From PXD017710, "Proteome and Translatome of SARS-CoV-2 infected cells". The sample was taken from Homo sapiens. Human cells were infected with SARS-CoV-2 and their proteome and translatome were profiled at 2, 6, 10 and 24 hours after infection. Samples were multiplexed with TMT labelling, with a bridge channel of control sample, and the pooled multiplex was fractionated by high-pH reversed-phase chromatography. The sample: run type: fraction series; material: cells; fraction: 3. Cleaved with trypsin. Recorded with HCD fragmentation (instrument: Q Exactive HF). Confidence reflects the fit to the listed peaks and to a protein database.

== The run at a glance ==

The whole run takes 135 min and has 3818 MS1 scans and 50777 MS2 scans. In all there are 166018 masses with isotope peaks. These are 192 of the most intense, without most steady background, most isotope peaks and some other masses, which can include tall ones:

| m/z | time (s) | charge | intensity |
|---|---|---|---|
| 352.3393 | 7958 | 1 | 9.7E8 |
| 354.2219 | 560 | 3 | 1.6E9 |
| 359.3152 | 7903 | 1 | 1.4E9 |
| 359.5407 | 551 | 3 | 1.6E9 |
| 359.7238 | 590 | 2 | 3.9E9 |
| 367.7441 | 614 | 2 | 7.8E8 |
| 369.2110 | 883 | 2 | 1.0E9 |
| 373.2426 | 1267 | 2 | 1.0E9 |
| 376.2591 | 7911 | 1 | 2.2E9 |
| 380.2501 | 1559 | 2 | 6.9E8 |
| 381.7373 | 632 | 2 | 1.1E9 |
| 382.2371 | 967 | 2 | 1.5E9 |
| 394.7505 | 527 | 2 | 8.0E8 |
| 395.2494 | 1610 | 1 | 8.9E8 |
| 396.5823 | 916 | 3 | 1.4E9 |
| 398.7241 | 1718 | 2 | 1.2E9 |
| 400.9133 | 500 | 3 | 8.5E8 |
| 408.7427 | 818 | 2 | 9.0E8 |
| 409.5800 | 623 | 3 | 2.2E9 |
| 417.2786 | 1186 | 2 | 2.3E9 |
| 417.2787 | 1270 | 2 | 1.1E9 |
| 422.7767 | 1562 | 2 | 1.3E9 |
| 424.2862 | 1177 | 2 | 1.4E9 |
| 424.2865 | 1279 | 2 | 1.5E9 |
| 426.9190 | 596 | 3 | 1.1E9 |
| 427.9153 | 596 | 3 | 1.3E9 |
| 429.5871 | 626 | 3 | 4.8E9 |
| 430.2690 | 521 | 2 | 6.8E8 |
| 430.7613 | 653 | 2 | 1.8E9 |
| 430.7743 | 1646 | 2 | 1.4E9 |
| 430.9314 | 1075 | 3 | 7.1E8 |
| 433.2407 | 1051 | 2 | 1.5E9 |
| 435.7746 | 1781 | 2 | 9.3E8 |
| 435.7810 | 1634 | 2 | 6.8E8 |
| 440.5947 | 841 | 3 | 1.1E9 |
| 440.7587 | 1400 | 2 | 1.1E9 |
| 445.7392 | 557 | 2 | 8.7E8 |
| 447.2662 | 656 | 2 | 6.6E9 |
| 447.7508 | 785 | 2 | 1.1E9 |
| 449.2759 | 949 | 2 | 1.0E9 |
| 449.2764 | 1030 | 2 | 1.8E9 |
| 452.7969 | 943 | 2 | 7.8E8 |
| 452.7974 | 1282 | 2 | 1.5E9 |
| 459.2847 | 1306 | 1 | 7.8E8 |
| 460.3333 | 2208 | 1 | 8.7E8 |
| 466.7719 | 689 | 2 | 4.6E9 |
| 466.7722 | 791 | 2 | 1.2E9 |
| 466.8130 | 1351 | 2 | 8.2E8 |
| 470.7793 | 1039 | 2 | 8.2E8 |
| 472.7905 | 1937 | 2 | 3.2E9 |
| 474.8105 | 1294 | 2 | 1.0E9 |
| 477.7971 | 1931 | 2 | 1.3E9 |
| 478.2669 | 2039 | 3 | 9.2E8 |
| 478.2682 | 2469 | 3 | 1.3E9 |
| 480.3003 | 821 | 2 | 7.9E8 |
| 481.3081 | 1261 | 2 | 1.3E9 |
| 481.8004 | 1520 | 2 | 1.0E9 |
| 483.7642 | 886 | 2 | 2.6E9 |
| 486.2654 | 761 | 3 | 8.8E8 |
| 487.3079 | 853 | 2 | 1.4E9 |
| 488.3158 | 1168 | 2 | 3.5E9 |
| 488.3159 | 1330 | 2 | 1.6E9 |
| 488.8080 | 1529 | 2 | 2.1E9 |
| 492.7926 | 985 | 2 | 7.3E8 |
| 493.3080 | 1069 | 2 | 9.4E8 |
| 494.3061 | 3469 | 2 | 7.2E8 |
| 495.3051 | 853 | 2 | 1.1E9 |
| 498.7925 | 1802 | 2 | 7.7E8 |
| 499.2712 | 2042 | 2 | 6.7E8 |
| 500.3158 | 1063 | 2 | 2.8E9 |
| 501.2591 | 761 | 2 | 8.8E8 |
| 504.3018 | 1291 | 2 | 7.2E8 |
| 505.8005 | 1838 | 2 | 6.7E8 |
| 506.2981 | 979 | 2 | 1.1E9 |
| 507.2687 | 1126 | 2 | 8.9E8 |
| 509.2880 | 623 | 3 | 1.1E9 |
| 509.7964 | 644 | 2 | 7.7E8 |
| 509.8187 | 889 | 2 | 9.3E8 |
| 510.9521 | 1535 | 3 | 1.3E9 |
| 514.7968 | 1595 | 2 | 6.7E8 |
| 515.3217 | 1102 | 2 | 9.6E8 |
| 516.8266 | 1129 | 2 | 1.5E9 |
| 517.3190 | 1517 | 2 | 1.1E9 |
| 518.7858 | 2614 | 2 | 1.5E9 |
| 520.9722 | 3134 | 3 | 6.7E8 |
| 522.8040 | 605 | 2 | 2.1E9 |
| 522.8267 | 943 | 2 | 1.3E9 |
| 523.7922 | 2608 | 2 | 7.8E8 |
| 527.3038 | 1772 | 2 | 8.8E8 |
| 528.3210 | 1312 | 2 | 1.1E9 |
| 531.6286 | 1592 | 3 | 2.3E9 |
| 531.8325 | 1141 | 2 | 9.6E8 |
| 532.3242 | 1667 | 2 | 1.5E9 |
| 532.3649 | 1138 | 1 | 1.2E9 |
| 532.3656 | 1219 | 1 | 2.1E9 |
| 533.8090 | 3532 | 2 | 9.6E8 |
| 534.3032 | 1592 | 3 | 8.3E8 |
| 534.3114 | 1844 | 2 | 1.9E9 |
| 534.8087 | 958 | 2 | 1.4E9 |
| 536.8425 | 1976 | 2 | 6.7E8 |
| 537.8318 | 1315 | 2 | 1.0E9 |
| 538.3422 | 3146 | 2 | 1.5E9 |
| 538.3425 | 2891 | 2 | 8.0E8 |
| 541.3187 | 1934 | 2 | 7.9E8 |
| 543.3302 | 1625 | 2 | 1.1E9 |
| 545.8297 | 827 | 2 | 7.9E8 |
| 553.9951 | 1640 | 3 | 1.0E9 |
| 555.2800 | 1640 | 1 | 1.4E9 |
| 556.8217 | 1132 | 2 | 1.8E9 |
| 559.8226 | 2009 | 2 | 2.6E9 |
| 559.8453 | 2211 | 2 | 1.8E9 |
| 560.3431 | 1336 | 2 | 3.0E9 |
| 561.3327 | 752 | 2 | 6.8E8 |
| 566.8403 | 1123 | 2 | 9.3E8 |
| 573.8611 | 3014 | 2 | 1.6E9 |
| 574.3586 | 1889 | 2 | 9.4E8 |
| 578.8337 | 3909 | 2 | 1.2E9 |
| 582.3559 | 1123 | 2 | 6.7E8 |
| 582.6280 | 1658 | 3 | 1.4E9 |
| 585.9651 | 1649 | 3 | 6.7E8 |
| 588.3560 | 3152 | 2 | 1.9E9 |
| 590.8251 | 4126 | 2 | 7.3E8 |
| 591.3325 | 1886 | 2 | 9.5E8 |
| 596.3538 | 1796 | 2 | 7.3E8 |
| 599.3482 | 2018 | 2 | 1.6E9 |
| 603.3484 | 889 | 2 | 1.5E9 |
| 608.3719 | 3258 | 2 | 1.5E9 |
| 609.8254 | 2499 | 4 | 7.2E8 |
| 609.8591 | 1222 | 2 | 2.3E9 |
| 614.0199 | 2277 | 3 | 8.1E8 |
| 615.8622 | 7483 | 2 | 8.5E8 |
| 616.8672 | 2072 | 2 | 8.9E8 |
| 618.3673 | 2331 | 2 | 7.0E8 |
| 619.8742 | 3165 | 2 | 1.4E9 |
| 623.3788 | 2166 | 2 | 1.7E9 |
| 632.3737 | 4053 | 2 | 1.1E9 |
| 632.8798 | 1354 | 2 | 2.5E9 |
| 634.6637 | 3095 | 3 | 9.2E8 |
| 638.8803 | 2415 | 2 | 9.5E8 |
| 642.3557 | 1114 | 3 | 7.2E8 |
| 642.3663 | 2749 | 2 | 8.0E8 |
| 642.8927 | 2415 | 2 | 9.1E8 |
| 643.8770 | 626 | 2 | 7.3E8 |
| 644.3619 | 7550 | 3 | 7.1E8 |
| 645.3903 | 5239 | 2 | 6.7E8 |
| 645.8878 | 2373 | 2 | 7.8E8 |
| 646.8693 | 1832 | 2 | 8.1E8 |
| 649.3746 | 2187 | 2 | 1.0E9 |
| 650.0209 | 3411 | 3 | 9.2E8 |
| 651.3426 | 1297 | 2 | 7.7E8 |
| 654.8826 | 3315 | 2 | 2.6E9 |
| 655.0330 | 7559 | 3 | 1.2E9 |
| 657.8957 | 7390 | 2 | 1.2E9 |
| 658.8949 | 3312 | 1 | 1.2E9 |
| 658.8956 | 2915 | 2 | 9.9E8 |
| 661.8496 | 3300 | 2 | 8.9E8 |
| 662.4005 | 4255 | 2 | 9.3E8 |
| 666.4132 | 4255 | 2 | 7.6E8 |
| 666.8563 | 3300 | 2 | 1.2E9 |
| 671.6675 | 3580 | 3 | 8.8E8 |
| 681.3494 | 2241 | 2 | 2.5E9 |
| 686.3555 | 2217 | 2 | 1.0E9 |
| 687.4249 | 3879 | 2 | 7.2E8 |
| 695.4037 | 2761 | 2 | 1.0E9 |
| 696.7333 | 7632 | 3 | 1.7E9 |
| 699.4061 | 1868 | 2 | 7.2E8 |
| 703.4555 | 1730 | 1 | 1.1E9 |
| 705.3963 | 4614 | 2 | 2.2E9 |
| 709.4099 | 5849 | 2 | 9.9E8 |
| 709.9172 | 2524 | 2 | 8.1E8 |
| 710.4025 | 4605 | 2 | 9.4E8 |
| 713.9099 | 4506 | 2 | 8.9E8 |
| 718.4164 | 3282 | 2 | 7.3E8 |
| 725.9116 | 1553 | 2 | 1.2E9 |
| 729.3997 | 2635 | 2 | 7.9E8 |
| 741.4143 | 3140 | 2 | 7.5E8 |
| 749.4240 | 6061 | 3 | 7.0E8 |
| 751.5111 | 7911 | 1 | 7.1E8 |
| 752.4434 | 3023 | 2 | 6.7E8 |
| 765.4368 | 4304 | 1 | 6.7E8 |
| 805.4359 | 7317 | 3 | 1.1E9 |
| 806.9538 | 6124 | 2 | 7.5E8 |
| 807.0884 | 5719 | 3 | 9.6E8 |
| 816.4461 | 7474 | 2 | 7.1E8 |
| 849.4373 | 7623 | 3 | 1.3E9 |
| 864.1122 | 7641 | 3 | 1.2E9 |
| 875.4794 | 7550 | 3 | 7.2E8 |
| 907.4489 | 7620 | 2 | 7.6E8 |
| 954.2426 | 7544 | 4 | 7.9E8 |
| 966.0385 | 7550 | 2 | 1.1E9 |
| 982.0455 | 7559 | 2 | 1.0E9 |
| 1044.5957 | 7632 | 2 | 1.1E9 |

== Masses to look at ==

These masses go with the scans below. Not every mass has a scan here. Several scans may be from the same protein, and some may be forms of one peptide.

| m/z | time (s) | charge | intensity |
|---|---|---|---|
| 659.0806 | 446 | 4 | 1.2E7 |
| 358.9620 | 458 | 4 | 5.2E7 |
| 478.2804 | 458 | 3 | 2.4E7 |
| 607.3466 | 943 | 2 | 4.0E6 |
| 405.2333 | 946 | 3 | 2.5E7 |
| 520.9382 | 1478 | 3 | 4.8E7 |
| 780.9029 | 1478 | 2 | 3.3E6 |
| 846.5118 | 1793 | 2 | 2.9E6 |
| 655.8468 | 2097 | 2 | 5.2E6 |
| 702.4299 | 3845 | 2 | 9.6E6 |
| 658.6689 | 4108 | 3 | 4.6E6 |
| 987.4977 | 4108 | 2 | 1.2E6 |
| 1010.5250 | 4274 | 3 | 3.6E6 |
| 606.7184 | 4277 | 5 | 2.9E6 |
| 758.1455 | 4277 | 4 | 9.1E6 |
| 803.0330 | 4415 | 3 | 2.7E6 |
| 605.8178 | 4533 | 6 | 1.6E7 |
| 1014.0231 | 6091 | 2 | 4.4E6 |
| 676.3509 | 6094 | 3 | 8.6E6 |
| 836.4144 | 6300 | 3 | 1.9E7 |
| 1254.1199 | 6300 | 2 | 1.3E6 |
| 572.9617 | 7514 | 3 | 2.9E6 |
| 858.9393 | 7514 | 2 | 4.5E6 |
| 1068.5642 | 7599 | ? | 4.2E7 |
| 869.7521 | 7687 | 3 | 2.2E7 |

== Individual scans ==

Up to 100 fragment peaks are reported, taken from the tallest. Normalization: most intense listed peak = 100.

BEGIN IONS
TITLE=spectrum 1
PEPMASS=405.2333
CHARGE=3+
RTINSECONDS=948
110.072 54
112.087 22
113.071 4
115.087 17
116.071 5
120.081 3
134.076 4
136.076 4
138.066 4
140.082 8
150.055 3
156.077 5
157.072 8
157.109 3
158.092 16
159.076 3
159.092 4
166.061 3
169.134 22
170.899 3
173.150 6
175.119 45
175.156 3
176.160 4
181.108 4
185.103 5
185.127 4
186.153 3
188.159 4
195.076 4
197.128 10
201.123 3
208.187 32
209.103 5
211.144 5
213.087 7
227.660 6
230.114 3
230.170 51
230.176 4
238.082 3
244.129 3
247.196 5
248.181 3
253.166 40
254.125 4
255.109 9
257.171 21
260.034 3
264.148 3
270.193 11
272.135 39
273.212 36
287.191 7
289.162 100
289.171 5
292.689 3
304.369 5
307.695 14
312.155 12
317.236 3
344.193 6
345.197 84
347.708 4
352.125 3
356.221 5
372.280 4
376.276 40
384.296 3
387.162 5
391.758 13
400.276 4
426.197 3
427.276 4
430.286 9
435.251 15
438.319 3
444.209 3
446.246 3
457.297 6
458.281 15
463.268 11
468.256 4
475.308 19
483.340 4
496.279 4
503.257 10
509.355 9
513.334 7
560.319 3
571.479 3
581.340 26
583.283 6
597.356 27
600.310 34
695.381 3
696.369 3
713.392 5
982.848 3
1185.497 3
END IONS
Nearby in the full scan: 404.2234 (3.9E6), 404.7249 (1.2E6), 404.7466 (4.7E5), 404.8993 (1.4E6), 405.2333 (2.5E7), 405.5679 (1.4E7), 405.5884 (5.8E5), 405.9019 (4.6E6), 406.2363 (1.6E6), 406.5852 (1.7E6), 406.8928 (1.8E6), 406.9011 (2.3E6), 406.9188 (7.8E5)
Top candidate: [TMT6plex]-DLRPVDNR
Confidence in the match: near certain
Alternatives: n/a
Peak labels: [(112.087, "immonium R-NH3"), (157.109, "y1-H2O"), (158.092, "y1-NH3"), (175.119, "y1"), (230.170, "intact tag"), (272.135, "y2-NH3"), (289.162, "y2"), (307.695, "b3++"), (312.155, "int PVD"), (345.197, "b1"), (347.708, "b4-NH3++"), (356.221, "b4++"), (387.162, "y3-NH3"), (426.197, "int PVDN"), (430.286, "a2"), (435.251, "y7++"), (458.281, "b2"), (463.268, "b6++"), (468.256, "int RPVD"), (503.257, "y4"), (583.283, "y5-NH3"), (597.356, "b3-NH3"), (600.310, "y5")]

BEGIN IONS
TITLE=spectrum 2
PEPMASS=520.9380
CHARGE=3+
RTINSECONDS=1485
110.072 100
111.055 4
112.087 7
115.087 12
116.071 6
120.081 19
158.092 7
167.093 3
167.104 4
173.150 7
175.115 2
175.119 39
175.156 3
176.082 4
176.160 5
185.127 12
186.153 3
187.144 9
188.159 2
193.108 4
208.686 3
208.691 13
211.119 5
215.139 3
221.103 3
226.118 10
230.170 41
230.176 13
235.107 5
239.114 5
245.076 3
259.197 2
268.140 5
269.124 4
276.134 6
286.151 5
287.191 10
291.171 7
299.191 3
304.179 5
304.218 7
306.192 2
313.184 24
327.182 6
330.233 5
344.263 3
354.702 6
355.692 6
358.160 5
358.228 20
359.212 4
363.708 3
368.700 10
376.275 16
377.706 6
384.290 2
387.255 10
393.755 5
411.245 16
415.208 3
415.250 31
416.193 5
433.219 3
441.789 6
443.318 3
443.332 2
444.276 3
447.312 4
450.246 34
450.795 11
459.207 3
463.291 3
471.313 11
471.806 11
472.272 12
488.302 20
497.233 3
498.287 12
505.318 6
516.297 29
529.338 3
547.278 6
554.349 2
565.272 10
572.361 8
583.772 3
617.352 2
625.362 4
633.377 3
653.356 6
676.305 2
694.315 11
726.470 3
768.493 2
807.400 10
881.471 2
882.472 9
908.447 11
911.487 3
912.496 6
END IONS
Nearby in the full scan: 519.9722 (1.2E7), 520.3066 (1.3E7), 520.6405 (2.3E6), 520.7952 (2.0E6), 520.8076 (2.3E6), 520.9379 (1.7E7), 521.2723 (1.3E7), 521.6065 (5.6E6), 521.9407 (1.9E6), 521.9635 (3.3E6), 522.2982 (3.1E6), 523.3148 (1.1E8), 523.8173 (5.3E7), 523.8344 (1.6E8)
Top candidate: [TMT6plex]-GQTHTLEDFQR
Confidence in the match: near certain
Alternatives: n/a
Peak labels: [(110.072, "immonium H"), (112.087, "immonium R-NH3"), (120.081, "immonium F"), (158.092, "y1-NH3"), (175.119, "y1"), (187.144, "int TL-CO"), (211.119, "int TH-CO"), (215.139, "int TL"), (221.103, "int TH-H2O"), (230.170, "intact tag"), (239.114, "int TH"), (245.076, "int ED"), (259.197, "a1"), (276.134, "int FQ"), (286.151, "y2-NH3"), (287.191, "b1"), (327.182, "b4++"), (358.160, "int LED"), (368.700, "b5-H2O++"), (377.706, "b5++"), (387.255, "a2"), (415.250, "b2"), (433.219, "y3-NH3"), (450.246, "y3"), (459.207, "int TLED"), (488.302, "a3"), (498.287, "b3-H2O"), (516.297, "b3"), (547.278, "b8-H2O++"), (565.272, "y4"), (625.362, "a4"), (653.356, "b4"), (676.305, "y5-H2O"), (694.315, "y5"), (807.400, "y6"), (908.447, "y7")]

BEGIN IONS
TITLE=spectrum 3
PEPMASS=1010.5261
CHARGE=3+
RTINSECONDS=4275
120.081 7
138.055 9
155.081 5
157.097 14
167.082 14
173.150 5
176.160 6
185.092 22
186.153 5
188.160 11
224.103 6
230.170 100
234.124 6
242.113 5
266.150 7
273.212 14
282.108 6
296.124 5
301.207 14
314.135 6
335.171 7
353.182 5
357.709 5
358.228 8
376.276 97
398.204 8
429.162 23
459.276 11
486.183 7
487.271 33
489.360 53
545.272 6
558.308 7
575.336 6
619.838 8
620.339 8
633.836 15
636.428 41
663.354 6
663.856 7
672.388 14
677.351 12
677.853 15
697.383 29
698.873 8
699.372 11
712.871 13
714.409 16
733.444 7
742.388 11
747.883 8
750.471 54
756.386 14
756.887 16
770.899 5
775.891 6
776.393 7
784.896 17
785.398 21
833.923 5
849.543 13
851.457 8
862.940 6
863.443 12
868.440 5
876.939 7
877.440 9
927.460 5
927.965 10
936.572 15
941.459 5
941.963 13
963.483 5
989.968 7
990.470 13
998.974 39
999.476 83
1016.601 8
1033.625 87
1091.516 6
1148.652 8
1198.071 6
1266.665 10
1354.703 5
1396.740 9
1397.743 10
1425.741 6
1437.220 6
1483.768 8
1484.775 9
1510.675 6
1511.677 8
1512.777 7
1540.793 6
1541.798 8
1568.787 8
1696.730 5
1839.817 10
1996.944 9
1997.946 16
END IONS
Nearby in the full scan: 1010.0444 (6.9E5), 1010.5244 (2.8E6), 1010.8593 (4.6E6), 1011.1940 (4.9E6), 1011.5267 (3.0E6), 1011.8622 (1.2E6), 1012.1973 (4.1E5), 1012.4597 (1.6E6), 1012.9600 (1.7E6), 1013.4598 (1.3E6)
Top candidate: [TMT6plex]-AGEARPGPTAESASGPSEDPSVNFLK[TMT6plex]
Confidence in the match: near certain
Alternatives: n/a
Peak labels: [(120.081, "immonium F"), (155.081, "int PG"), (157.097, "int PS-CO"), (167.082, "int PS-H2O"), (185.092, "int PS"), (224.103, "int SGP-H2O"), (230.170, "intact tag"), (242.113, "int SGP"), (273.212, "a1"), (296.124, "int PSE-H2O"), (301.207, "b1"), (314.135, "int PSE"), (353.182, "int PGPT"), (357.709, "b5++"), (358.228, "b2"), (376.276, "y1"), (398.204, "int PSVN"), (429.162, "int PSED"), (459.276, "a3"), (487.271, "b3"), (489.360, "y2"), (545.272, "int PSVNF"), (558.308, "b4"), (633.836, "b11++"), (636.428, "y3"), (677.351, "b12++"), (677.853, "b12++ isotope"), (697.383, "b5-NH3"), (712.871, "b13++"), (714.409, "b5"), (733.444, "y4-NH3"), (750.471, "y4"), (756.386, "b14++"), (756.887, "b14++ isotope"), (775.891, "b15-H2O++"), (776.393, "b15-H2O++ isotope"), (784.896, "b15++"), (785.398, "b15++ isotope"), (849.543, "y5"), (851.457, "b7-NH3"), (876.939, "b17++"), (877.440, "b17++ isotope"), (936.572, "y6"), (941.459, "b18++"), (989.968, "b19-H2O++"), (990.470, "b19-NH3++"), (998.974, "b19++"), (999.476, "b19++ isotope"), (1016.601, "y7-NH3"), (1033.625, "y7"), (1148.652, "y8"), (1266.665, "b11"), (1540.793, "a15"), (1541.798, "a15 isotope"), (1568.787, "b15"), (1996.944, "b19"), (1997.946, "b19 isotope")]

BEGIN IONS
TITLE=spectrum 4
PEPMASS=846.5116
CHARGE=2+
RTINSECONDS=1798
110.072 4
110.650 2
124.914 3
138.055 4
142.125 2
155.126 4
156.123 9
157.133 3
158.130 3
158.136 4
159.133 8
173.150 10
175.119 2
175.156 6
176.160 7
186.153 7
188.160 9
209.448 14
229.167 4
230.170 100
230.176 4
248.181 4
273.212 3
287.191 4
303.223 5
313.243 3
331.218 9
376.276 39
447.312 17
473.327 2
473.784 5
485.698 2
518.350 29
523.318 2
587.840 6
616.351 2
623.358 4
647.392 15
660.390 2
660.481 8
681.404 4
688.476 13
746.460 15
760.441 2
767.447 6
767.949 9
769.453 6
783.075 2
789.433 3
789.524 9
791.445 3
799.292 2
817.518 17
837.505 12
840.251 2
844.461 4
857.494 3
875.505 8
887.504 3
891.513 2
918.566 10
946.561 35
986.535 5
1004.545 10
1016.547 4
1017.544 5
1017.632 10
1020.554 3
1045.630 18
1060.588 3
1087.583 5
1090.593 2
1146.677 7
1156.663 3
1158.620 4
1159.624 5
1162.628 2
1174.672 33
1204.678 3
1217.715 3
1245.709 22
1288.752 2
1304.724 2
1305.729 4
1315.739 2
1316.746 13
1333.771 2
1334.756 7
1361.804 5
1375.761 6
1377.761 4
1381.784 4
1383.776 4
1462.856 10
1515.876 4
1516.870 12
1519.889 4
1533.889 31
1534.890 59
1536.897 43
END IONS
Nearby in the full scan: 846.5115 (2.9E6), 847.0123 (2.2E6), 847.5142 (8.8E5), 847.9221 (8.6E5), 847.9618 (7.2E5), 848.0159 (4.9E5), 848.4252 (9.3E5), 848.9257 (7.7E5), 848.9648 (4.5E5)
Top candidate: [TMT6plex]-TK[TMT6plex]EEVEAAK[TMT6plex]
Confidence in the match: near certain
Alternatives: n/a
Peak labels: [(230.170, "intact tag"), (303.223, "a1"), (331.218, "b1"), (376.276, "y1"), (447.312, "y2"), (473.784, "b4++"), (518.350, "y3"), (523.318, "b5++"), (587.840, "b6++"), (616.351, "int K[TMT6plex]EE"), (623.358, "b7++"), (647.392, "y4"), (660.481, "a2"), (681.404, "y8++"), (688.476, "b2"), (746.460, "y5"), (789.524, "a3"), (817.518, "b3"), (837.505, "parent-H2O++"), (857.494, "y6-H2O"), (875.505, "y6"), (918.566, "a4"), (946.561, "b4"), (986.535, "y7-H2O"), (1004.545, "y7"), (1017.632, "a5"), (1045.630, "b5"), (1146.677, "a6"), (1156.663, "b6-H2O"), (1174.672, "b6"), (1217.715, "a7"), (1245.709, "b7"), (1288.752, "a8"), (1316.746, "b8"), (1361.804, "y8")]

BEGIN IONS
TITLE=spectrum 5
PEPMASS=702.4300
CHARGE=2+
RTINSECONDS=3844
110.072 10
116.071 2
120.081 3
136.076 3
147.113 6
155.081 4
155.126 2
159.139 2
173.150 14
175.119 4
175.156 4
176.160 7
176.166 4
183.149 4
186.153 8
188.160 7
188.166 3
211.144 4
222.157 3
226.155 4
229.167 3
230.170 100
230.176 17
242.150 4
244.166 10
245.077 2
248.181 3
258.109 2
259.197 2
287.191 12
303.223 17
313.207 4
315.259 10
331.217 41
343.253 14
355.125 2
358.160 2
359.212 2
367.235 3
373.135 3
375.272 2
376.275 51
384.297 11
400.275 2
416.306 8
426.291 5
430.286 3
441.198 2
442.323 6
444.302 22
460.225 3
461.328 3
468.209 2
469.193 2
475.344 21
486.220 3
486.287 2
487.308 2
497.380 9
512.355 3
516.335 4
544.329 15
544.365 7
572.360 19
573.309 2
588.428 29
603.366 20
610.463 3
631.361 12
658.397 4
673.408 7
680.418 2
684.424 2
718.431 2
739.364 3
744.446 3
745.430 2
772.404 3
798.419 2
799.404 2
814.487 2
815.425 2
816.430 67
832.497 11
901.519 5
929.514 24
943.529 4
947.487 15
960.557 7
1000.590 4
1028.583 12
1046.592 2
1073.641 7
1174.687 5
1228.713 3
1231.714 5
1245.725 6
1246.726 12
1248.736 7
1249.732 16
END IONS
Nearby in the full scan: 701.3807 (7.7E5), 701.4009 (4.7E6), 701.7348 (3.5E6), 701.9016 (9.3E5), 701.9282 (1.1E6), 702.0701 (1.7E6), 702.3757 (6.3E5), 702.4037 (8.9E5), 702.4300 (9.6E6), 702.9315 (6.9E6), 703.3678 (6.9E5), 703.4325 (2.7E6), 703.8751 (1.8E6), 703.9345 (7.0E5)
Top candidate: [TMT6plex]-TLQEDLVK[TMT6plex]
Confidence in the match: near certain
Alternatives: n/a
Peak labels: [(230.170, "intact tag"), (242.150, "int LQ"), (245.077, "int ED"), (258.109, "int QE"), (303.223, "a1"), (331.217, "b1"), (355.125, "int QED-H2O"), (358.160, "int EDL"), (373.135, "int QED"), (376.275, "y1"), (416.306, "a2"), (426.291, "b2-H2O"), (444.302, "b2"), (475.344, "y2"), (486.220, "int LQED"), (544.365, "a3"), (572.360, "b3"), (588.428, "y3"), (798.419, "b5-H2O"), (799.404, "b5-NH3"), (814.487, "y5-H2O"), (816.430, "b5"), (832.497, "y5"), (901.519, "a6"), (929.514, "b6"), (943.529, "y6-NH3"), (960.557, "y6"), (1000.590, "a7"), (1028.583, "b7"), (1073.641, "y7")]

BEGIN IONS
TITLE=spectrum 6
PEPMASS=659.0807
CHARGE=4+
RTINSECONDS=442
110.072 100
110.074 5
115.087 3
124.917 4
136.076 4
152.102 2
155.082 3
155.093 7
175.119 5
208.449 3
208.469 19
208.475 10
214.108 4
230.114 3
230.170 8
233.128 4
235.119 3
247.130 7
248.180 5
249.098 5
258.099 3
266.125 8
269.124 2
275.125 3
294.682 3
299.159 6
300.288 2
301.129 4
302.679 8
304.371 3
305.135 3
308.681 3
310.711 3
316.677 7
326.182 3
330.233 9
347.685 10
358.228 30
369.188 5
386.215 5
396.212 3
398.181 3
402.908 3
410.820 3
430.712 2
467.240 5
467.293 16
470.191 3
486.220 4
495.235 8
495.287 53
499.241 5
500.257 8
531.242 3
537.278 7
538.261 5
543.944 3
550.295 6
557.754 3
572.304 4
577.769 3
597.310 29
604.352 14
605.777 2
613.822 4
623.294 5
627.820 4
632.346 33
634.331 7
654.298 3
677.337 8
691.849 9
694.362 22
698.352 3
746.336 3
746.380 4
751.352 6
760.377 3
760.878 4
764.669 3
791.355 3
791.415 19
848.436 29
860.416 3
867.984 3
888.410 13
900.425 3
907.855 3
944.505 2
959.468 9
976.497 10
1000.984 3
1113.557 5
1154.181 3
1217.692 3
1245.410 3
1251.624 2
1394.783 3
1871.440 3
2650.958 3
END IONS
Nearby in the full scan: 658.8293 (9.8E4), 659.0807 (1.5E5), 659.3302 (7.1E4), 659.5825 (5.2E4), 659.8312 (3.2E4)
Top candidate: no peptide assigned

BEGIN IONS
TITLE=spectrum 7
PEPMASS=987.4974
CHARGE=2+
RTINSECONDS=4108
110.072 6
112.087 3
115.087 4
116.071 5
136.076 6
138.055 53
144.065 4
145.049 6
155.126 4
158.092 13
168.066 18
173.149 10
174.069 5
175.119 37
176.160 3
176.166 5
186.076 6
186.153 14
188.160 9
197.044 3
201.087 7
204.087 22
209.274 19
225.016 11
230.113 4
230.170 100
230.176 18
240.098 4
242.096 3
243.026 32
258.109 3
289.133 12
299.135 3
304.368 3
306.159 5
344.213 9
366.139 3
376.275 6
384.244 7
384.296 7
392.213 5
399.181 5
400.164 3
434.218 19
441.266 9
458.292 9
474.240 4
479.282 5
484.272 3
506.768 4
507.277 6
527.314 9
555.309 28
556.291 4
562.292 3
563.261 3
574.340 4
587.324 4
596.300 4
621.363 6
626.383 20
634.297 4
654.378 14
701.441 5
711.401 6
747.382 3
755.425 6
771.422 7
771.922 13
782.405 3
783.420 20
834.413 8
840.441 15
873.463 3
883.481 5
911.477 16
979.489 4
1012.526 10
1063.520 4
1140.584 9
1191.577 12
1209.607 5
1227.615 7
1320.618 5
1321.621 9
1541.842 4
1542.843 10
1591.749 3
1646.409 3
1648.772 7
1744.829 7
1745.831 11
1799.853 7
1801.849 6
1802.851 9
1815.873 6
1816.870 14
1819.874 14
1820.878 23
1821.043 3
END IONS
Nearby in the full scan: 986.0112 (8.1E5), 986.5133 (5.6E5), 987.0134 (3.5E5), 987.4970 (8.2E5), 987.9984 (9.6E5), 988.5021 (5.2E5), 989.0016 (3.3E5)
Top candidate: [TMT6plex]-PGGNVEGATQSLAEQMR
Confidence in the match: near certain
Alternatives: n/a
Peak labels: [(112.087, "immonium R-NH3"), (158.092, "y1-NH3"), (175.119, "y1"), (230.113, "int GAT"), (230.170, "intact tag"), (240.098, "int EGA-H2O"), (258.109, "int EGA"), (289.133, "y2-NH3"), (306.159, "y2"), (384.244, "b2"), (434.218, "y3"), (441.266, "b3"), (527.314, "a4"), (555.309, "b4"), (563.261, "y4"), (626.383, "a5"), (634.297, "y5"), (654.378, "b5"), (747.382, "y6"), (755.425, "a6"), (783.420, "b6"), (834.413, "y7"), (840.441, "b7"), (883.481, "a8"), (911.477, "b8"), (1012.526, "b9"), (1063.520, "y9"), (1140.584, "b10"), (1191.577, "y11"), (1209.607, "b11-H2O"), (1227.615, "b11"), (1320.618, "y12")]

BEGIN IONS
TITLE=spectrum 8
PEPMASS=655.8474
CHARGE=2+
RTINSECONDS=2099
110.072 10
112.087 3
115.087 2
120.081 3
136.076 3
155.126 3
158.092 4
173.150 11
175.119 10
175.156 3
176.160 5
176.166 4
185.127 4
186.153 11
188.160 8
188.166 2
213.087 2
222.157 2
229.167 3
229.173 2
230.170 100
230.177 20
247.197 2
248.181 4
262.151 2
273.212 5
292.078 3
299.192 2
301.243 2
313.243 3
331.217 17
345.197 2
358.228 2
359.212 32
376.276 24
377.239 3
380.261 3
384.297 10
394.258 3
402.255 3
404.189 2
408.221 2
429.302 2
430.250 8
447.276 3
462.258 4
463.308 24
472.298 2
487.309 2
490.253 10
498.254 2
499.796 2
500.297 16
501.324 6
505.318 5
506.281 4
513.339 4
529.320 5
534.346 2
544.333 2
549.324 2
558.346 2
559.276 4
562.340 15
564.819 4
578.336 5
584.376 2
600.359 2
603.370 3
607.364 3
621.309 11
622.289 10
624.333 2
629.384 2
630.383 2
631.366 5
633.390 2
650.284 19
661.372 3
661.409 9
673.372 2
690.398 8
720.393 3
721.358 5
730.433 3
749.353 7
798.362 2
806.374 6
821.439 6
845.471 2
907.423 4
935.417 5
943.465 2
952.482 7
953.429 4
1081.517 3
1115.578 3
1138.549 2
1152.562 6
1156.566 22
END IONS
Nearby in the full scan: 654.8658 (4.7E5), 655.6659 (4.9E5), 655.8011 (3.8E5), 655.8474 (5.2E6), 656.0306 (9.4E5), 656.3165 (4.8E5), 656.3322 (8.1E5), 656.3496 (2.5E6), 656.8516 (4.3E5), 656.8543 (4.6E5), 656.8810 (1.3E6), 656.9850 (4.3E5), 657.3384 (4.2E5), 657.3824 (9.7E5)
Top candidate: [TMT6plex]-EMC[Carbamidomethyl]VGEK[TMT6plex]
Confidence in the match: near certain
Alternatives: n/a
Peak labels: [(230.170, "intact tag"), (331.217, "a1"), (359.212, "b1"), (376.276, "y1"), (462.258, "a2"), (487.309, "y2-H2O"), (490.253, "b2"), (505.318, "y2"), (544.333, "y3-H2O"), (562.340, "y3"), (622.289, "a3"), (650.284, "b3"), (661.409, "y4"), (721.358, "a4"), (749.353, "b4"), (806.374, "b5"), (821.439, "y5"), (907.423, "a6"), (935.417, "b6"), (952.482, "y6")]

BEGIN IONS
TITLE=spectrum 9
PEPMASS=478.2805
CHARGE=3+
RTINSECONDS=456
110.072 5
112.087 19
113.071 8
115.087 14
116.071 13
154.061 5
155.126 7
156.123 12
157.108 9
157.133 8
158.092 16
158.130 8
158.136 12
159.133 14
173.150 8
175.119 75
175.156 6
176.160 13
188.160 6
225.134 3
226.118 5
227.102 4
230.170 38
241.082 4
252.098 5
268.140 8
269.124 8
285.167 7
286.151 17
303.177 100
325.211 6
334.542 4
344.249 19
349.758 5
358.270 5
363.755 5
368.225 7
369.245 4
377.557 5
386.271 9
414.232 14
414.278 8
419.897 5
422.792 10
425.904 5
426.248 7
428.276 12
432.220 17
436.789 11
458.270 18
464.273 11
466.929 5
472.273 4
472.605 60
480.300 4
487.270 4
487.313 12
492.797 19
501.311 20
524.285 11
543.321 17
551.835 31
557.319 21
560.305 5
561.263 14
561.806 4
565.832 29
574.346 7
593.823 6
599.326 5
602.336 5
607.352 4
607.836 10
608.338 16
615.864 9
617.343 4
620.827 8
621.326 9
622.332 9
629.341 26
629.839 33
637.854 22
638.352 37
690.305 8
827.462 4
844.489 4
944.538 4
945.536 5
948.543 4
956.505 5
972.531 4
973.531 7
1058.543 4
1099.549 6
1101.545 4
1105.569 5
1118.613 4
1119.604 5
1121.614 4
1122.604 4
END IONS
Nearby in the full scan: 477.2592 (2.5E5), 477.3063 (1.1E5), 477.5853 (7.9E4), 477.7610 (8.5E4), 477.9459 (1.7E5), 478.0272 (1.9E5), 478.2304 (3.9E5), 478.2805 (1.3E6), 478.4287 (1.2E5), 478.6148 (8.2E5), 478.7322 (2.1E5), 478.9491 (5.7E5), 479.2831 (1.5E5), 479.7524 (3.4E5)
Top candidate: [TMT6plex]-RK[TMT6plex]EEEQR
Confidence in the match: very likely
Alternatives: n/a
Peak labels: [(112.087, "immonium R-NH3"), (157.108, "y1-H2O"), (158.092, "y1-NH3"), (175.119, "y1"), (230.170, "intact tag"), (285.167, "y2-H2O"), (286.151, "y2-NH3"), (303.177, "y2"), (363.755, "b2-NH3++"), (386.271, "b1"), (428.276, "b3-NH3++"), (432.220, "y3"), (436.789, "b3++"), (472.273, "parent-H2O+++"), (472.605, "parent-NH3+++"), (492.797, "b4-NH3++"), (501.311, "b4++"), (524.285, "y6++"), (557.319, "b5-NH3++"), (561.263, "y4"), (565.832, "b5++"), (690.305, "y5")]

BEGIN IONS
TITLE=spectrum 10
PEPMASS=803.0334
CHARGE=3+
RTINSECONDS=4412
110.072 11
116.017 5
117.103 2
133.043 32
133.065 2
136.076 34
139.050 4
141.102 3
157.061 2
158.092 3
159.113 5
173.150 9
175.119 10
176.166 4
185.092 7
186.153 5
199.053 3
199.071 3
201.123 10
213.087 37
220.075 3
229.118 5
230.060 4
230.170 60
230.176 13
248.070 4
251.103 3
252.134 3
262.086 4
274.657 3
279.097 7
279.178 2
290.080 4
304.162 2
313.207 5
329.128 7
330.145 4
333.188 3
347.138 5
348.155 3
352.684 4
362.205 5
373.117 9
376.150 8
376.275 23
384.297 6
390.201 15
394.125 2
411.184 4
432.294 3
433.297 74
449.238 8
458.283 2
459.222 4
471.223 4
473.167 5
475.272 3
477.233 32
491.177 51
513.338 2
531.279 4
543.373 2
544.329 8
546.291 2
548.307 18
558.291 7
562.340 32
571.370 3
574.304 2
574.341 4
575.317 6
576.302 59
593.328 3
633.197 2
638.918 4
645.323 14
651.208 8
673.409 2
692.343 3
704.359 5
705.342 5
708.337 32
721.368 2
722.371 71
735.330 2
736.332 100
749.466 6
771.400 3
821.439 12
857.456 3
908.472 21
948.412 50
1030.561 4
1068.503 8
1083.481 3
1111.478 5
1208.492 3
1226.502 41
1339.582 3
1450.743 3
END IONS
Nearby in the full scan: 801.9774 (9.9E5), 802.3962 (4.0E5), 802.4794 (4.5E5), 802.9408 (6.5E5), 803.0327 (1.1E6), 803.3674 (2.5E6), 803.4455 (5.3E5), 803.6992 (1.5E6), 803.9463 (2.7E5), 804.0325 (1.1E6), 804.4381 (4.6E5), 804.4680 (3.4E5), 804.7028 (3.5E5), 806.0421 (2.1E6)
Top candidate: [TMT6plex]-C[Carbamidomethyl]SVC[Carbamidomethyl]PDYDLC[Carbamidomethyl]SVC[Carbamidomethyl]EGK[TMT6plex]
Confidence in the match: near certain
Alternatives: n/a
Peak labels: [(133.043, "immonium C(cam)"), (136.076, "immonium Y"), (185.092, "int PD-CO"), (201.123, "int DL-CO"), (213.087, "int PD"), (220.075, "int C[Carbamidomethyl]S-CO"), (229.118, "int DL"), (230.060, "int C[Carbamidomethyl]S-H2O"), (230.170, "intact tag"), (248.070, "int C[Carbamidomethyl]S"), (251.103, "int DY-CO"), (262.086, "int C[Carbamidomethyl]E-CO"), (279.097, "int DY"), (290.080, "int C[Carbamidomethyl]E"), (329.128, "int SVC[Carbamidomethyl]-H2O"), (347.138, "int SVC[Carbamidomethyl]"), (352.684, "y4-H2O++"), (362.205, "a1"), (373.117, "int C[Carbamidomethyl]PD"), (376.150, "int PDY"), (376.275, "y1"), (390.201, "b1"), (394.125, "int DYD"), (433.297, "y2"), (449.238, "a2"), (459.222, "b2-H2O"), (477.233, "b2"), (491.177, "int PDYD"), (544.329, "y3-H2O"), (548.307, "a3"), (558.291, "b3-H2O"), (562.340, "y3"), (576.302, "b3"), (704.359, "y4-H2O"), (705.342, "y4-NH3"), (708.337, "a4"), (722.371, "y4"), (736.332, "b4"), (821.439, "y5"), (908.472, "y6"), (948.412, "b6"), (1068.503, "y7"), (1083.481, "a7"), (1111.478, "b7"), (1208.492, "b8-H2O"), (1226.502, "b8"), (1339.582, "b9")]

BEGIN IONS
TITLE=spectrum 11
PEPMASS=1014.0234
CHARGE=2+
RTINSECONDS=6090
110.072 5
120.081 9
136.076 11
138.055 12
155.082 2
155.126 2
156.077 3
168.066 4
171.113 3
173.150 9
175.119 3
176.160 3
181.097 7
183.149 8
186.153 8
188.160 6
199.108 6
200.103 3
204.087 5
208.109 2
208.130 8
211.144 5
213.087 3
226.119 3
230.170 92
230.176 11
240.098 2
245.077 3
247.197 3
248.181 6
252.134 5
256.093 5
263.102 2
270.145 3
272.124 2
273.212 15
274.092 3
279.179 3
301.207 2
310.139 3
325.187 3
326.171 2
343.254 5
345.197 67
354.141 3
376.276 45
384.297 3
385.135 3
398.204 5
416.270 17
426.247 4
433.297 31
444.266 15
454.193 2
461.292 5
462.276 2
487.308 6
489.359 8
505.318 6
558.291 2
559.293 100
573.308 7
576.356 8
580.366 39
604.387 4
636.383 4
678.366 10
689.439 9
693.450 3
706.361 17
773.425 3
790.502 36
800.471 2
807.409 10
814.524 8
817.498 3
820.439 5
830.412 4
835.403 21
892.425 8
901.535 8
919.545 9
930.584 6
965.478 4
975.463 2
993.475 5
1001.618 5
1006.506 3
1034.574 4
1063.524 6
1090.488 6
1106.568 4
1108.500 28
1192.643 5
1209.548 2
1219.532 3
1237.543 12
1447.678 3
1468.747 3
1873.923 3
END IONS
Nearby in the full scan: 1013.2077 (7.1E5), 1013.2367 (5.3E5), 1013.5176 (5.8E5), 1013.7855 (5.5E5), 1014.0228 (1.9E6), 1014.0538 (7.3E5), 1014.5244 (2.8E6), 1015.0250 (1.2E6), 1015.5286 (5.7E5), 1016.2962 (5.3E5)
Top candidate: [TMT6plex]-DVDFEGTDEPIFGK[TMT6plex]
Confidence in the match: near certain
Alternatives: n/a
Peak labels: [(120.081, "immonium F"), (183.149, "int PI-CO"), (211.144, "int PI"), (230.170, "intact tag"), (245.077, "int DE"), (263.102, "int DF"), (345.197, "b1"), (376.276, "y1"), (416.270, "a2"), (433.297, "y2"), (444.266, "b2"), (559.293, "b3"), (580.366, "y3"), (678.366, "a4"), (693.450, "y4"), (706.361, "b4"), (790.502, "y5"), (807.409, "a5"), (835.403, "b5"), (892.425, "b6"), (901.535, "y6-H2O"), (919.545, "y6"), (965.478, "a7"), (975.463, "b7-H2O"), (993.475, "b7"), (1034.574, "y7"), (1090.488, "b8-H2O"), (1108.500, "b8"), (1192.643, "y9"), (1209.548, "a9"), (1219.532, "b9-H2O"), (1237.543, "b9"), (1447.678, "b11"), (1468.747, "y11")]

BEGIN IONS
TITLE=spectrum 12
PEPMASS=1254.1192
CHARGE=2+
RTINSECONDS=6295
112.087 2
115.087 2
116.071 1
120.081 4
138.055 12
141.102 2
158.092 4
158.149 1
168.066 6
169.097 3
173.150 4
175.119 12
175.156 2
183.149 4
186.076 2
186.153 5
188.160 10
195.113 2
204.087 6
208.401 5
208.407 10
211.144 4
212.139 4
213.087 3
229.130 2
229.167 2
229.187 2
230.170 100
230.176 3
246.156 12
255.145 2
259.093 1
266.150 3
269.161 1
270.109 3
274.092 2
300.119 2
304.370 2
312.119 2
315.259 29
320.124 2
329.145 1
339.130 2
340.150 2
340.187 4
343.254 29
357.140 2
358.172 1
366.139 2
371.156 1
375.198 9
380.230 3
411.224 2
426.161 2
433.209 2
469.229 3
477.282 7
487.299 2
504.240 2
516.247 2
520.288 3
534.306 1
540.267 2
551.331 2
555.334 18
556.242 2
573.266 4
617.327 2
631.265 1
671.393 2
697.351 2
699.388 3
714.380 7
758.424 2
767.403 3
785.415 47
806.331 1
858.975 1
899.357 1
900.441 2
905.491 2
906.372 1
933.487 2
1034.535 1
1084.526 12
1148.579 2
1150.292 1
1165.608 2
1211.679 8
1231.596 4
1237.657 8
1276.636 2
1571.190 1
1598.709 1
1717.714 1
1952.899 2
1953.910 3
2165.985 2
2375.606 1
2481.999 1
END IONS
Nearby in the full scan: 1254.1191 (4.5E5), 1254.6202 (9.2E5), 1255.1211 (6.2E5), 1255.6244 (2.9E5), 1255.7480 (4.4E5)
Top candidate: [TMT6plex]-LPDGSSFTNQFPSDAPLEEAR
Confidence in the match: near certain
Alternatives: n/a
Peak labels: [(112.087, "immonium R-NH3"), (120.081, "immonium F"), (141.102, "int AP-CO"), (158.092, "y1-NH3"), (169.097, "int AP"), (175.119, "y1"), (183.149, "int PL-CO"), (211.144, "int PL"), (213.087, "int PD"), (229.130, "y2-NH3"), (230.170, "intact tag"), (246.156, "y2"), (259.093, "int EE"), (270.109, "int PDG"), (300.119, "int PSD"), (315.259, "a1"), (340.187, "int PLE"), (343.254, "b1"), (357.140, "int PDGS"), (358.172, "y3-NH3"), (371.156, "int PSDA"), (375.198, "y3"), (411.224, "int APLE"), (469.229, "int PLEE"), (504.240, "y4"), (540.267, "int PLEEA"), (555.334, "b3"), (617.327, "y5"), (671.393, "a5"), (697.351, "y6-NH3"), (699.388, "b5"), (714.380, "y6"), (767.403, "y7-H2O"), (785.415, "y7"), (900.441, "y8"), (905.491, "a7"), (933.487, "b7"), (1034.535, "b8"), (1084.526, "y10"), (1148.579, "b9"), (1231.596, "y11"), (1276.636, "b10"), (1952.899, "y18"), (1953.910, "y18 isotope")]

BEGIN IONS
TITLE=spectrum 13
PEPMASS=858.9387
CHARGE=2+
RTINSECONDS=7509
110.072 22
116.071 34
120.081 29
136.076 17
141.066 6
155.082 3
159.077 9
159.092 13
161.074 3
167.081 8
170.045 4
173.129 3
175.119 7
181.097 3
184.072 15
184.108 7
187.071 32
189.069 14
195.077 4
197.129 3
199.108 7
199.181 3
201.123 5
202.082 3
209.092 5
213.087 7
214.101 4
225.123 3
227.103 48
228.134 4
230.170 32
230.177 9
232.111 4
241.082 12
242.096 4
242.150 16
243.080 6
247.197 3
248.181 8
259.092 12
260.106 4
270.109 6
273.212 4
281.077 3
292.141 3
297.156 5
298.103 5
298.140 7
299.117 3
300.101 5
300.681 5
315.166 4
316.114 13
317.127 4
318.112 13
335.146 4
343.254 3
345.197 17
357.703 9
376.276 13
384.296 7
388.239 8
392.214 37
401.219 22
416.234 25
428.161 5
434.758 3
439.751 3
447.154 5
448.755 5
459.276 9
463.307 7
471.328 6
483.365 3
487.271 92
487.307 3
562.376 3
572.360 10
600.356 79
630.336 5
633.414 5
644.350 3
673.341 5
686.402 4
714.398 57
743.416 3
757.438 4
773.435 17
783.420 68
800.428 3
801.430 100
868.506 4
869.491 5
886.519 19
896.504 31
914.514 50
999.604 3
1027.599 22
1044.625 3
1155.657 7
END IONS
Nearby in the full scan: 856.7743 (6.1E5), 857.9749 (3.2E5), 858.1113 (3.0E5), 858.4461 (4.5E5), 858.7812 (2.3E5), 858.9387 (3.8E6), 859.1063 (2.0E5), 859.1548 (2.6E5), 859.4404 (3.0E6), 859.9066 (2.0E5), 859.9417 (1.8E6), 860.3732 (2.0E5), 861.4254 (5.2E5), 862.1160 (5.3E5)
Top candidate: [TMT6plex]-DAAINSLLQMGEEP
Confidence in the match: near certain
Alternatives: n/a
Peak labels: [(116.071, "y1"), (159.077, "int GE-CO"), (161.074, "int MG-CO"), (173.129, "int SL-CO"), (184.072, "int NS-H2O"), (187.071, "int GE"), (189.069, "int MG"), (201.123, "int SL"), (202.082, "int NS"), (227.103, "y2-H2O"), (228.134, "int IN"), (230.170, "intact tag"), (232.111, "int QM-CO"), (241.082, "int EE-H2O"), (242.150, "int LQ"), (259.092, "int EE"), (260.106, "int QM"), (297.156, "int INS-H2O"), (298.103, "int GEE-H2O"), (300.101, "int MGE-H2O"), (315.166, "int INS"), (316.114, "int GEE"), (317.127, "int QMG"), (318.112, "int MGE"), (345.197, "b1"), (388.239, "a2"), (416.234, "b2"), (447.154, "int MGEE"), (459.276, "a3"), (487.271, "b3"), (572.360, "a4"), (600.356, "b4"), (686.402, "a5"), (714.398, "b5"), (773.435, "a6"), (783.420, "b6-H2O"), (801.430, "b6"), (886.519, "a7"), (896.504, "b7-H2O"), (914.514, "b7"), (999.604, "a8"), (1027.599, "b8"), (1155.657, "b9")]

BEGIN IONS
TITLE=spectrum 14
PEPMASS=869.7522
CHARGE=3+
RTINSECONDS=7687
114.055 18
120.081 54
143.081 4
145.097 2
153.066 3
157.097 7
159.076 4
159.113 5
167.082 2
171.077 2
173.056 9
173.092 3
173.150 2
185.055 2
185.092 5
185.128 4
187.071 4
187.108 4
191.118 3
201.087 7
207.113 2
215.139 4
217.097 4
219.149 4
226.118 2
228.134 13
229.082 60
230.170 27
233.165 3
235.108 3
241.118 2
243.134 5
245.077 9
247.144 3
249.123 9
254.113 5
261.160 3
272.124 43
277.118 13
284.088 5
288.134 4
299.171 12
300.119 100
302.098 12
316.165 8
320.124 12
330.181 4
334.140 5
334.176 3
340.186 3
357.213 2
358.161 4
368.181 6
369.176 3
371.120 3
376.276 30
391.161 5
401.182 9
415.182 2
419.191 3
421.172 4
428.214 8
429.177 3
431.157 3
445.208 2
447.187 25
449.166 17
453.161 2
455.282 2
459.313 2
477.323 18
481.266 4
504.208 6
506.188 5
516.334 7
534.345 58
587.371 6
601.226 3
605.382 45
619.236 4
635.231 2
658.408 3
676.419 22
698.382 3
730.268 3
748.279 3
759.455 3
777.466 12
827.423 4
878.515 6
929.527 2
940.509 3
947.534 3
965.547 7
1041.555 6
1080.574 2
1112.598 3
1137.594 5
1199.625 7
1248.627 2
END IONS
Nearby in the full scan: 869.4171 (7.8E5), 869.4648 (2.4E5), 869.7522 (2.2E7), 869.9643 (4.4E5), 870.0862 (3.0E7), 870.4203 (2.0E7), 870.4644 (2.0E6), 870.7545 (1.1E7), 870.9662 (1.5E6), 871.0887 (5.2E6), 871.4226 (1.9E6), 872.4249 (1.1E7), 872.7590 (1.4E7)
Top candidate: [Acetyl]-ADAFGDELFSVFEGDSTTAAGTK[TMT6plex]
Confidence in the match: near certain
Alternatives: n/a
Peak labels: [(114.055, "b1"), (120.081, "immonium F"), (143.081, "int AA"), (145.097, "int TA-CO"), (159.076, "int GT"), (159.113, "int SV-CO"), (173.056, "int GD"), (173.092, "int TA"), (187.071, "int DA"), (187.108, "int SV"), (201.087, "a2"), (207.113, "int FS-CO"), (215.139, "int EL-CO"), (217.097, "int FS-H2O"), (219.149, "int VF-CO"), (229.082, "b2"), (230.170, "intact tag"), (233.165, "int LF-CO"), (235.108, "int FS"), (243.134, "int EL"), (245.077, "int DE"), (247.144, "int VF"), (249.123, "int FE-CO"), (261.160, "int LF"), (272.124, "a3"), (277.118, "int FE"), (284.088, "int GDE-H2O"), (300.119, "b3"), (302.098, "int GDE"), (316.165, "int FSV-H2O"), (320.124, "int FGD"), (334.140, "int DAF"), (334.176, "int FSV"), (358.161, "int DEL"), (376.276, "y1"), (391.161, "int DAFG"), (415.182, "int GDEL"), (419.191, "a4"), (429.177, "b4-H2O"), (447.187, "b4"), (449.166, "int FGDE"), (459.313, "y2-H2O"), (477.323, "y2"), (504.208, "b5"), (516.334, "y3-H2O"), (534.345, "y3"), (587.371, "y4-H2O"), (601.226, "b6-H2O"), (605.382, "y4"), (619.236, "b6"), (658.408, "y5-H2O"), (676.419, "y5"), (730.268, "b7-H2O"), (748.279, "b7"), (759.455, "y6-H2O"), (777.466, "y6"), (878.515, "y7"), (947.534, "y8-H2O"), (965.547, "y8"), (1080.574, "y9"), (1137.594, "y10"), (1248.627, "y11-H2O")]

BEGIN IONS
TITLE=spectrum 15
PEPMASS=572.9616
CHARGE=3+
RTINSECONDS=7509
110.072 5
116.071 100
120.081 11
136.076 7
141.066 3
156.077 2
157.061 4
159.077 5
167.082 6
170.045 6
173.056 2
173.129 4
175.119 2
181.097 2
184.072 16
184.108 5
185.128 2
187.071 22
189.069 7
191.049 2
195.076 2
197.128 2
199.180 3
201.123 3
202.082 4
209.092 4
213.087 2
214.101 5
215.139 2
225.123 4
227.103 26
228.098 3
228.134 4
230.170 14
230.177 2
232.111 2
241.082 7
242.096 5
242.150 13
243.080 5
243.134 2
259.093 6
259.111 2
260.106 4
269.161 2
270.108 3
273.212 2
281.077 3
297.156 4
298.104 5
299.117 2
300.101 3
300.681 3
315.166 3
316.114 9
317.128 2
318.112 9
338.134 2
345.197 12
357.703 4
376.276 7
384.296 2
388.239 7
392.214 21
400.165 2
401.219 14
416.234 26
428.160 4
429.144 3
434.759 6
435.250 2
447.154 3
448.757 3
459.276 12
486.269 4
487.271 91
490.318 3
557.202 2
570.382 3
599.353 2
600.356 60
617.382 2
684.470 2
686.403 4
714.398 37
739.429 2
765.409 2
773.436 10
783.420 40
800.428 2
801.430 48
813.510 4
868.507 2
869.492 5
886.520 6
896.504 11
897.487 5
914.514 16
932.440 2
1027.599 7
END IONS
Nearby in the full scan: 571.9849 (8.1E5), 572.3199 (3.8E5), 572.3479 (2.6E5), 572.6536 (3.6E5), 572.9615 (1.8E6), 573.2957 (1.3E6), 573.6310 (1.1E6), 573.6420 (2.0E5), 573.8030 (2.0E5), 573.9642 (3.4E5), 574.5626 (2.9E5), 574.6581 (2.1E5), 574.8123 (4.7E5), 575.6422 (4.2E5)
The same neutral mass as scan 13, in a different charge state and at about the same time. The peaks in common include scan 13's b2, b3, b4, b5, b6, b7, b8 and y1.
Top candidate: [TMT6plex]-DAAINSLLQMGEEP
Confidence in the match: near certain
Alternatives: n/a
Peak labels: [(116.071, "y1"), (159.077, "int GE-CO"), (173.129, "int SL-CO"), (184.072, "int NS-H2O"), (185.128, "int AI"), (187.071, "int GE"), (189.069, "int MG"), (201.123, "int SL"), (202.082, "int NS"), (227.103, "y2-H2O"), (228.134, "int IN"), (230.170, "intact tag"), (232.111, "int QM-CO"), (241.082, "int EE-H2O"), (242.150, "int LQ"), (259.093, "int EE"), (260.106, "int QM"), (297.156, "int INS-H2O"), (298.104, "int GEE-H2O"), (300.101, "int MGE-H2O"), (315.166, "int INS"), (316.114, "int GEE"), (317.128, "int QMG"), (318.112, "int MGE"), (345.197, "b1"), (388.239, "a2"), (416.234, "b2"), (447.154, "int MGEE"), (459.276, "a3"), (487.271, "b3"), (600.356, "b4"), (686.403, "a5"), (714.398, "b5"), (773.436, "a6"), (783.420, "b6-H2O"), (801.430, "b6"), (886.520, "a7"), (896.504, "b7-H2O"), (897.487, "b7-NH3"), (914.514, "b7"), (1027.599, "b8")]

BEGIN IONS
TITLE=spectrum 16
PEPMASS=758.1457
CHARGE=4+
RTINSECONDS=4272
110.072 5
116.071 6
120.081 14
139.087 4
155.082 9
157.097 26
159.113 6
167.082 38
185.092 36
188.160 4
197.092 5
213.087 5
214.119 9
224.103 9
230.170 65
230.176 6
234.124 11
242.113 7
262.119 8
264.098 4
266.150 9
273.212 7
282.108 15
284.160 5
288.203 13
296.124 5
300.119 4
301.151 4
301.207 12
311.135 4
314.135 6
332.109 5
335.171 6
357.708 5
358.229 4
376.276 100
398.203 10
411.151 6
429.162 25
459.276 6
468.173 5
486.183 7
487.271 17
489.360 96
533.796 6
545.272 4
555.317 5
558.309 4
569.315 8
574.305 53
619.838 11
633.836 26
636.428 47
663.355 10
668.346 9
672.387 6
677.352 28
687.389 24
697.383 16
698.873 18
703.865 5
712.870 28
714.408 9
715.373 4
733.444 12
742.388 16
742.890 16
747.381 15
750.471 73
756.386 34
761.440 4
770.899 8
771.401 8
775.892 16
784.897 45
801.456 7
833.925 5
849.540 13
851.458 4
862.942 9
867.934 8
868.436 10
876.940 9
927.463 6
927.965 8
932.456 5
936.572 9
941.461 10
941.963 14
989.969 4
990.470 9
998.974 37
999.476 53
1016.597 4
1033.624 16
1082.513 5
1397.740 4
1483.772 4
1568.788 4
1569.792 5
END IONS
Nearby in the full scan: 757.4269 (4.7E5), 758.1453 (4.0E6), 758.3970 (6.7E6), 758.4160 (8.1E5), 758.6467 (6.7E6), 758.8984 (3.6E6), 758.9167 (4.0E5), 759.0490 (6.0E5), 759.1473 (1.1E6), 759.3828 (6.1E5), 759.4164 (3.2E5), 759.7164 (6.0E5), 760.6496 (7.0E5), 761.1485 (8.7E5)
Same neutral mass as scan 3, in a different charge state and at about the same time. Recurring here: that scan's b19++, y1, y2, y3, y4, y5, y6 and y7.
Top candidate: [TMT6plex]-AGEARPGPTAESASGPSEDPSVNFLK[TMT6plex]
Confidence in the match: near certain
Alternatives: n/a
Peak labels: [(120.081, "immonium F"), (155.082, "int PG"), (157.097, "int PS-CO"), (167.082, "int PS-H2O"), (185.092, "int PS"), (213.087, "int DP"), (214.119, "int VN"), (224.103, "int SGP-H2O"), (230.170, "intact tag"), (234.124, "int NF-CO"), (242.113, "int SGP"), (262.119, "int NF"), (266.150, "int PSV-H2O"), (273.212, "a1"), (282.108, "int DPS-H2O"), (284.160, "int PSV"), (296.124, "int PSE-H2O"), (300.119, "int DPS"), (301.151, "int SVN"), (301.207, "b1"), (314.135, "int PSE"), (332.109, "int SED"), (357.708, "b5++"), (358.229, "b2"), (376.276, "y1"), (398.203, "int PSVN"), (429.162, "int PSED"), (459.276, "a3"), (487.271, "b3"), (489.360, "y2"), (533.796, "b9++"), (545.272, "int PSVNF"), (558.309, "b4"), (569.315, "b10++"), (633.836, "b11++"), (636.428, "y3"), (668.346, "b12-H2O++"), (677.352, "b12++"), (697.383, "b5-NH3"), (703.865, "b13-H2O++"), (712.870, "b13++"), (714.408, "b5"), (733.444, "y4-NH3"), (747.381, "b14-H2O++"), (750.471, "y4"), (756.386, "b14++"), (775.892, "b15-H2O++"), (784.897, "b15++"), (849.540, "y5"), (851.458, "b7-NH3"), (867.934, "b17-H2O++"), (868.436, "b17-H2O++ isotope"), (876.940, "b17++"), (932.456, "b18-H2O++"), (936.572, "y6"), (941.461, "b18++"), (941.963, "b18++ isotope"), (989.969, "b19-H2O++"), (990.470, "b19-NH3++"), (998.974, "b19++"), (999.476, "b19++ isotope"), (1016.597, "y7-NH3"), (1033.624, "y7"), (1082.513, "b21-NH3++"), (1568.788, "b15"), (1569.792, "b15 isotope")]

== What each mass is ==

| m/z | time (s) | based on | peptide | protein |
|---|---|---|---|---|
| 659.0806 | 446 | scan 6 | unlabelled | - |
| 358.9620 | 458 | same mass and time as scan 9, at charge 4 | [TMT6plex]-RK[TMT6plex]EEEQR | UBXN4 |
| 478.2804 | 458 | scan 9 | [TMT6plex]-RK[TMT6plex]EEEQR | UBXN4 |
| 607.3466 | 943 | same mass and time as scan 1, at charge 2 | [TMT6plex]-DLRPVDNR | MTREX |
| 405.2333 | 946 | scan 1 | [TMT6plex]-DLRPVDNR | MTREX |
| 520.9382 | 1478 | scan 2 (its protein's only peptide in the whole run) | [TMT6plex]-GQTHTLEDFQR | HSD17B10 (rests on one peptide) |
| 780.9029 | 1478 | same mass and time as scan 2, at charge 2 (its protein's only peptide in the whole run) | [TMT6plex]-GQTHTLEDFQR | HSD17B10 (rests on one peptide) |
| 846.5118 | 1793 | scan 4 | [TMT6plex]-TK[TMT6plex]EEVEAAK[TMT6plex] | UBXN4 |
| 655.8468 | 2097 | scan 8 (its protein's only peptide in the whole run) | [TMT6plex]-EMC[Carbamidomethyl]VGEK[TMT6plex] | FKBP9 (or a close relative) (rests on one peptide) |
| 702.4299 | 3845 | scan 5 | [TMT6plex]-TLQEDLVK[TMT6plex] | POLR2A |
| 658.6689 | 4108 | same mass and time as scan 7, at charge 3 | [TMT6plex]-PGGNVEGATQSLAEQMR | SQSTM1 |
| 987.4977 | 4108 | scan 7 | [TMT6plex]-PGGNVEGATQSLAEQMR | SQSTM1 |
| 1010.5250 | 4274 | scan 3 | [TMT6plex]-AGEARPGPTAESASGPSEDPSVNFLK[TMT6plex] | SQSTM1 |
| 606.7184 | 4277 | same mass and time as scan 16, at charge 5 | [TMT6plex]-AGEARPGPTAESASGPSEDPSVNFLK[TMT6plex] | SQSTM1 |
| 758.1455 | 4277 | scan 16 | [TMT6plex]-AGEARPGPTAESASGPSEDPSVNFLK[TMT6plex] | SQSTM1 |
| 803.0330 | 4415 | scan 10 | [TMT6plex]-C[Carbamidomethyl]SVC[Carbamidomethyl]PDYDLC[Carbamidomethyl]SVC[Carbamidomethyl]EGK[TMT6plex] | SQSTM1 |
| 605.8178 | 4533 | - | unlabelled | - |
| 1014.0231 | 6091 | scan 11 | [TMT6plex]-DVDFEGTDEPIFGK[TMT6plex] | MTREX |
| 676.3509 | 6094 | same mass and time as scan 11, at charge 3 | [TMT6plex]-DVDFEGTDEPIFGK[TMT6plex] | MTREX |
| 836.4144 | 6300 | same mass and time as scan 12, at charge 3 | [TMT6plex]-LPDGSSFTNQFPSDAPLEEAR | UBXN4 |
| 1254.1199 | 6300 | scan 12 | [TMT6plex]-LPDGSSFTNQFPSDAPLEEAR | UBXN4 |
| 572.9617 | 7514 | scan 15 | [TMT6plex]-DAAINSLLQMGEEP | TOLLIP |
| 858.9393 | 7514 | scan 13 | [TMT6plex]-DAAINSLLQMGEEP | TOLLIP |
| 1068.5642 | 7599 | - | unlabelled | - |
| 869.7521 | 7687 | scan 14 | [Acetyl]-ADAFGDELFSVFEGDSTTAAGTK[TMT6plex] | MTREX |

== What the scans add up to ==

- Scans 1, 11 and 14: 3 peptides of Exosome RNA helicase MTR4 (MTREX, P42285). These scans cover residues 2-24, 65-78 and 749-756 of its 1042 residues.
- Scans 3, 7, 10 and 16: 3 peptides of Sequestosome-1 (SQSTM1, Q13501). These scans cover residues 142-157, 213-238 and 296-312 of its 440 residues.
- Scans 4, 9 and 12: 3 peptides of UBX domain-containing protein 4 (UBXN4, Q92575). These scans cover residues 214-220, 286-294 and 326-346 of its 508 residues.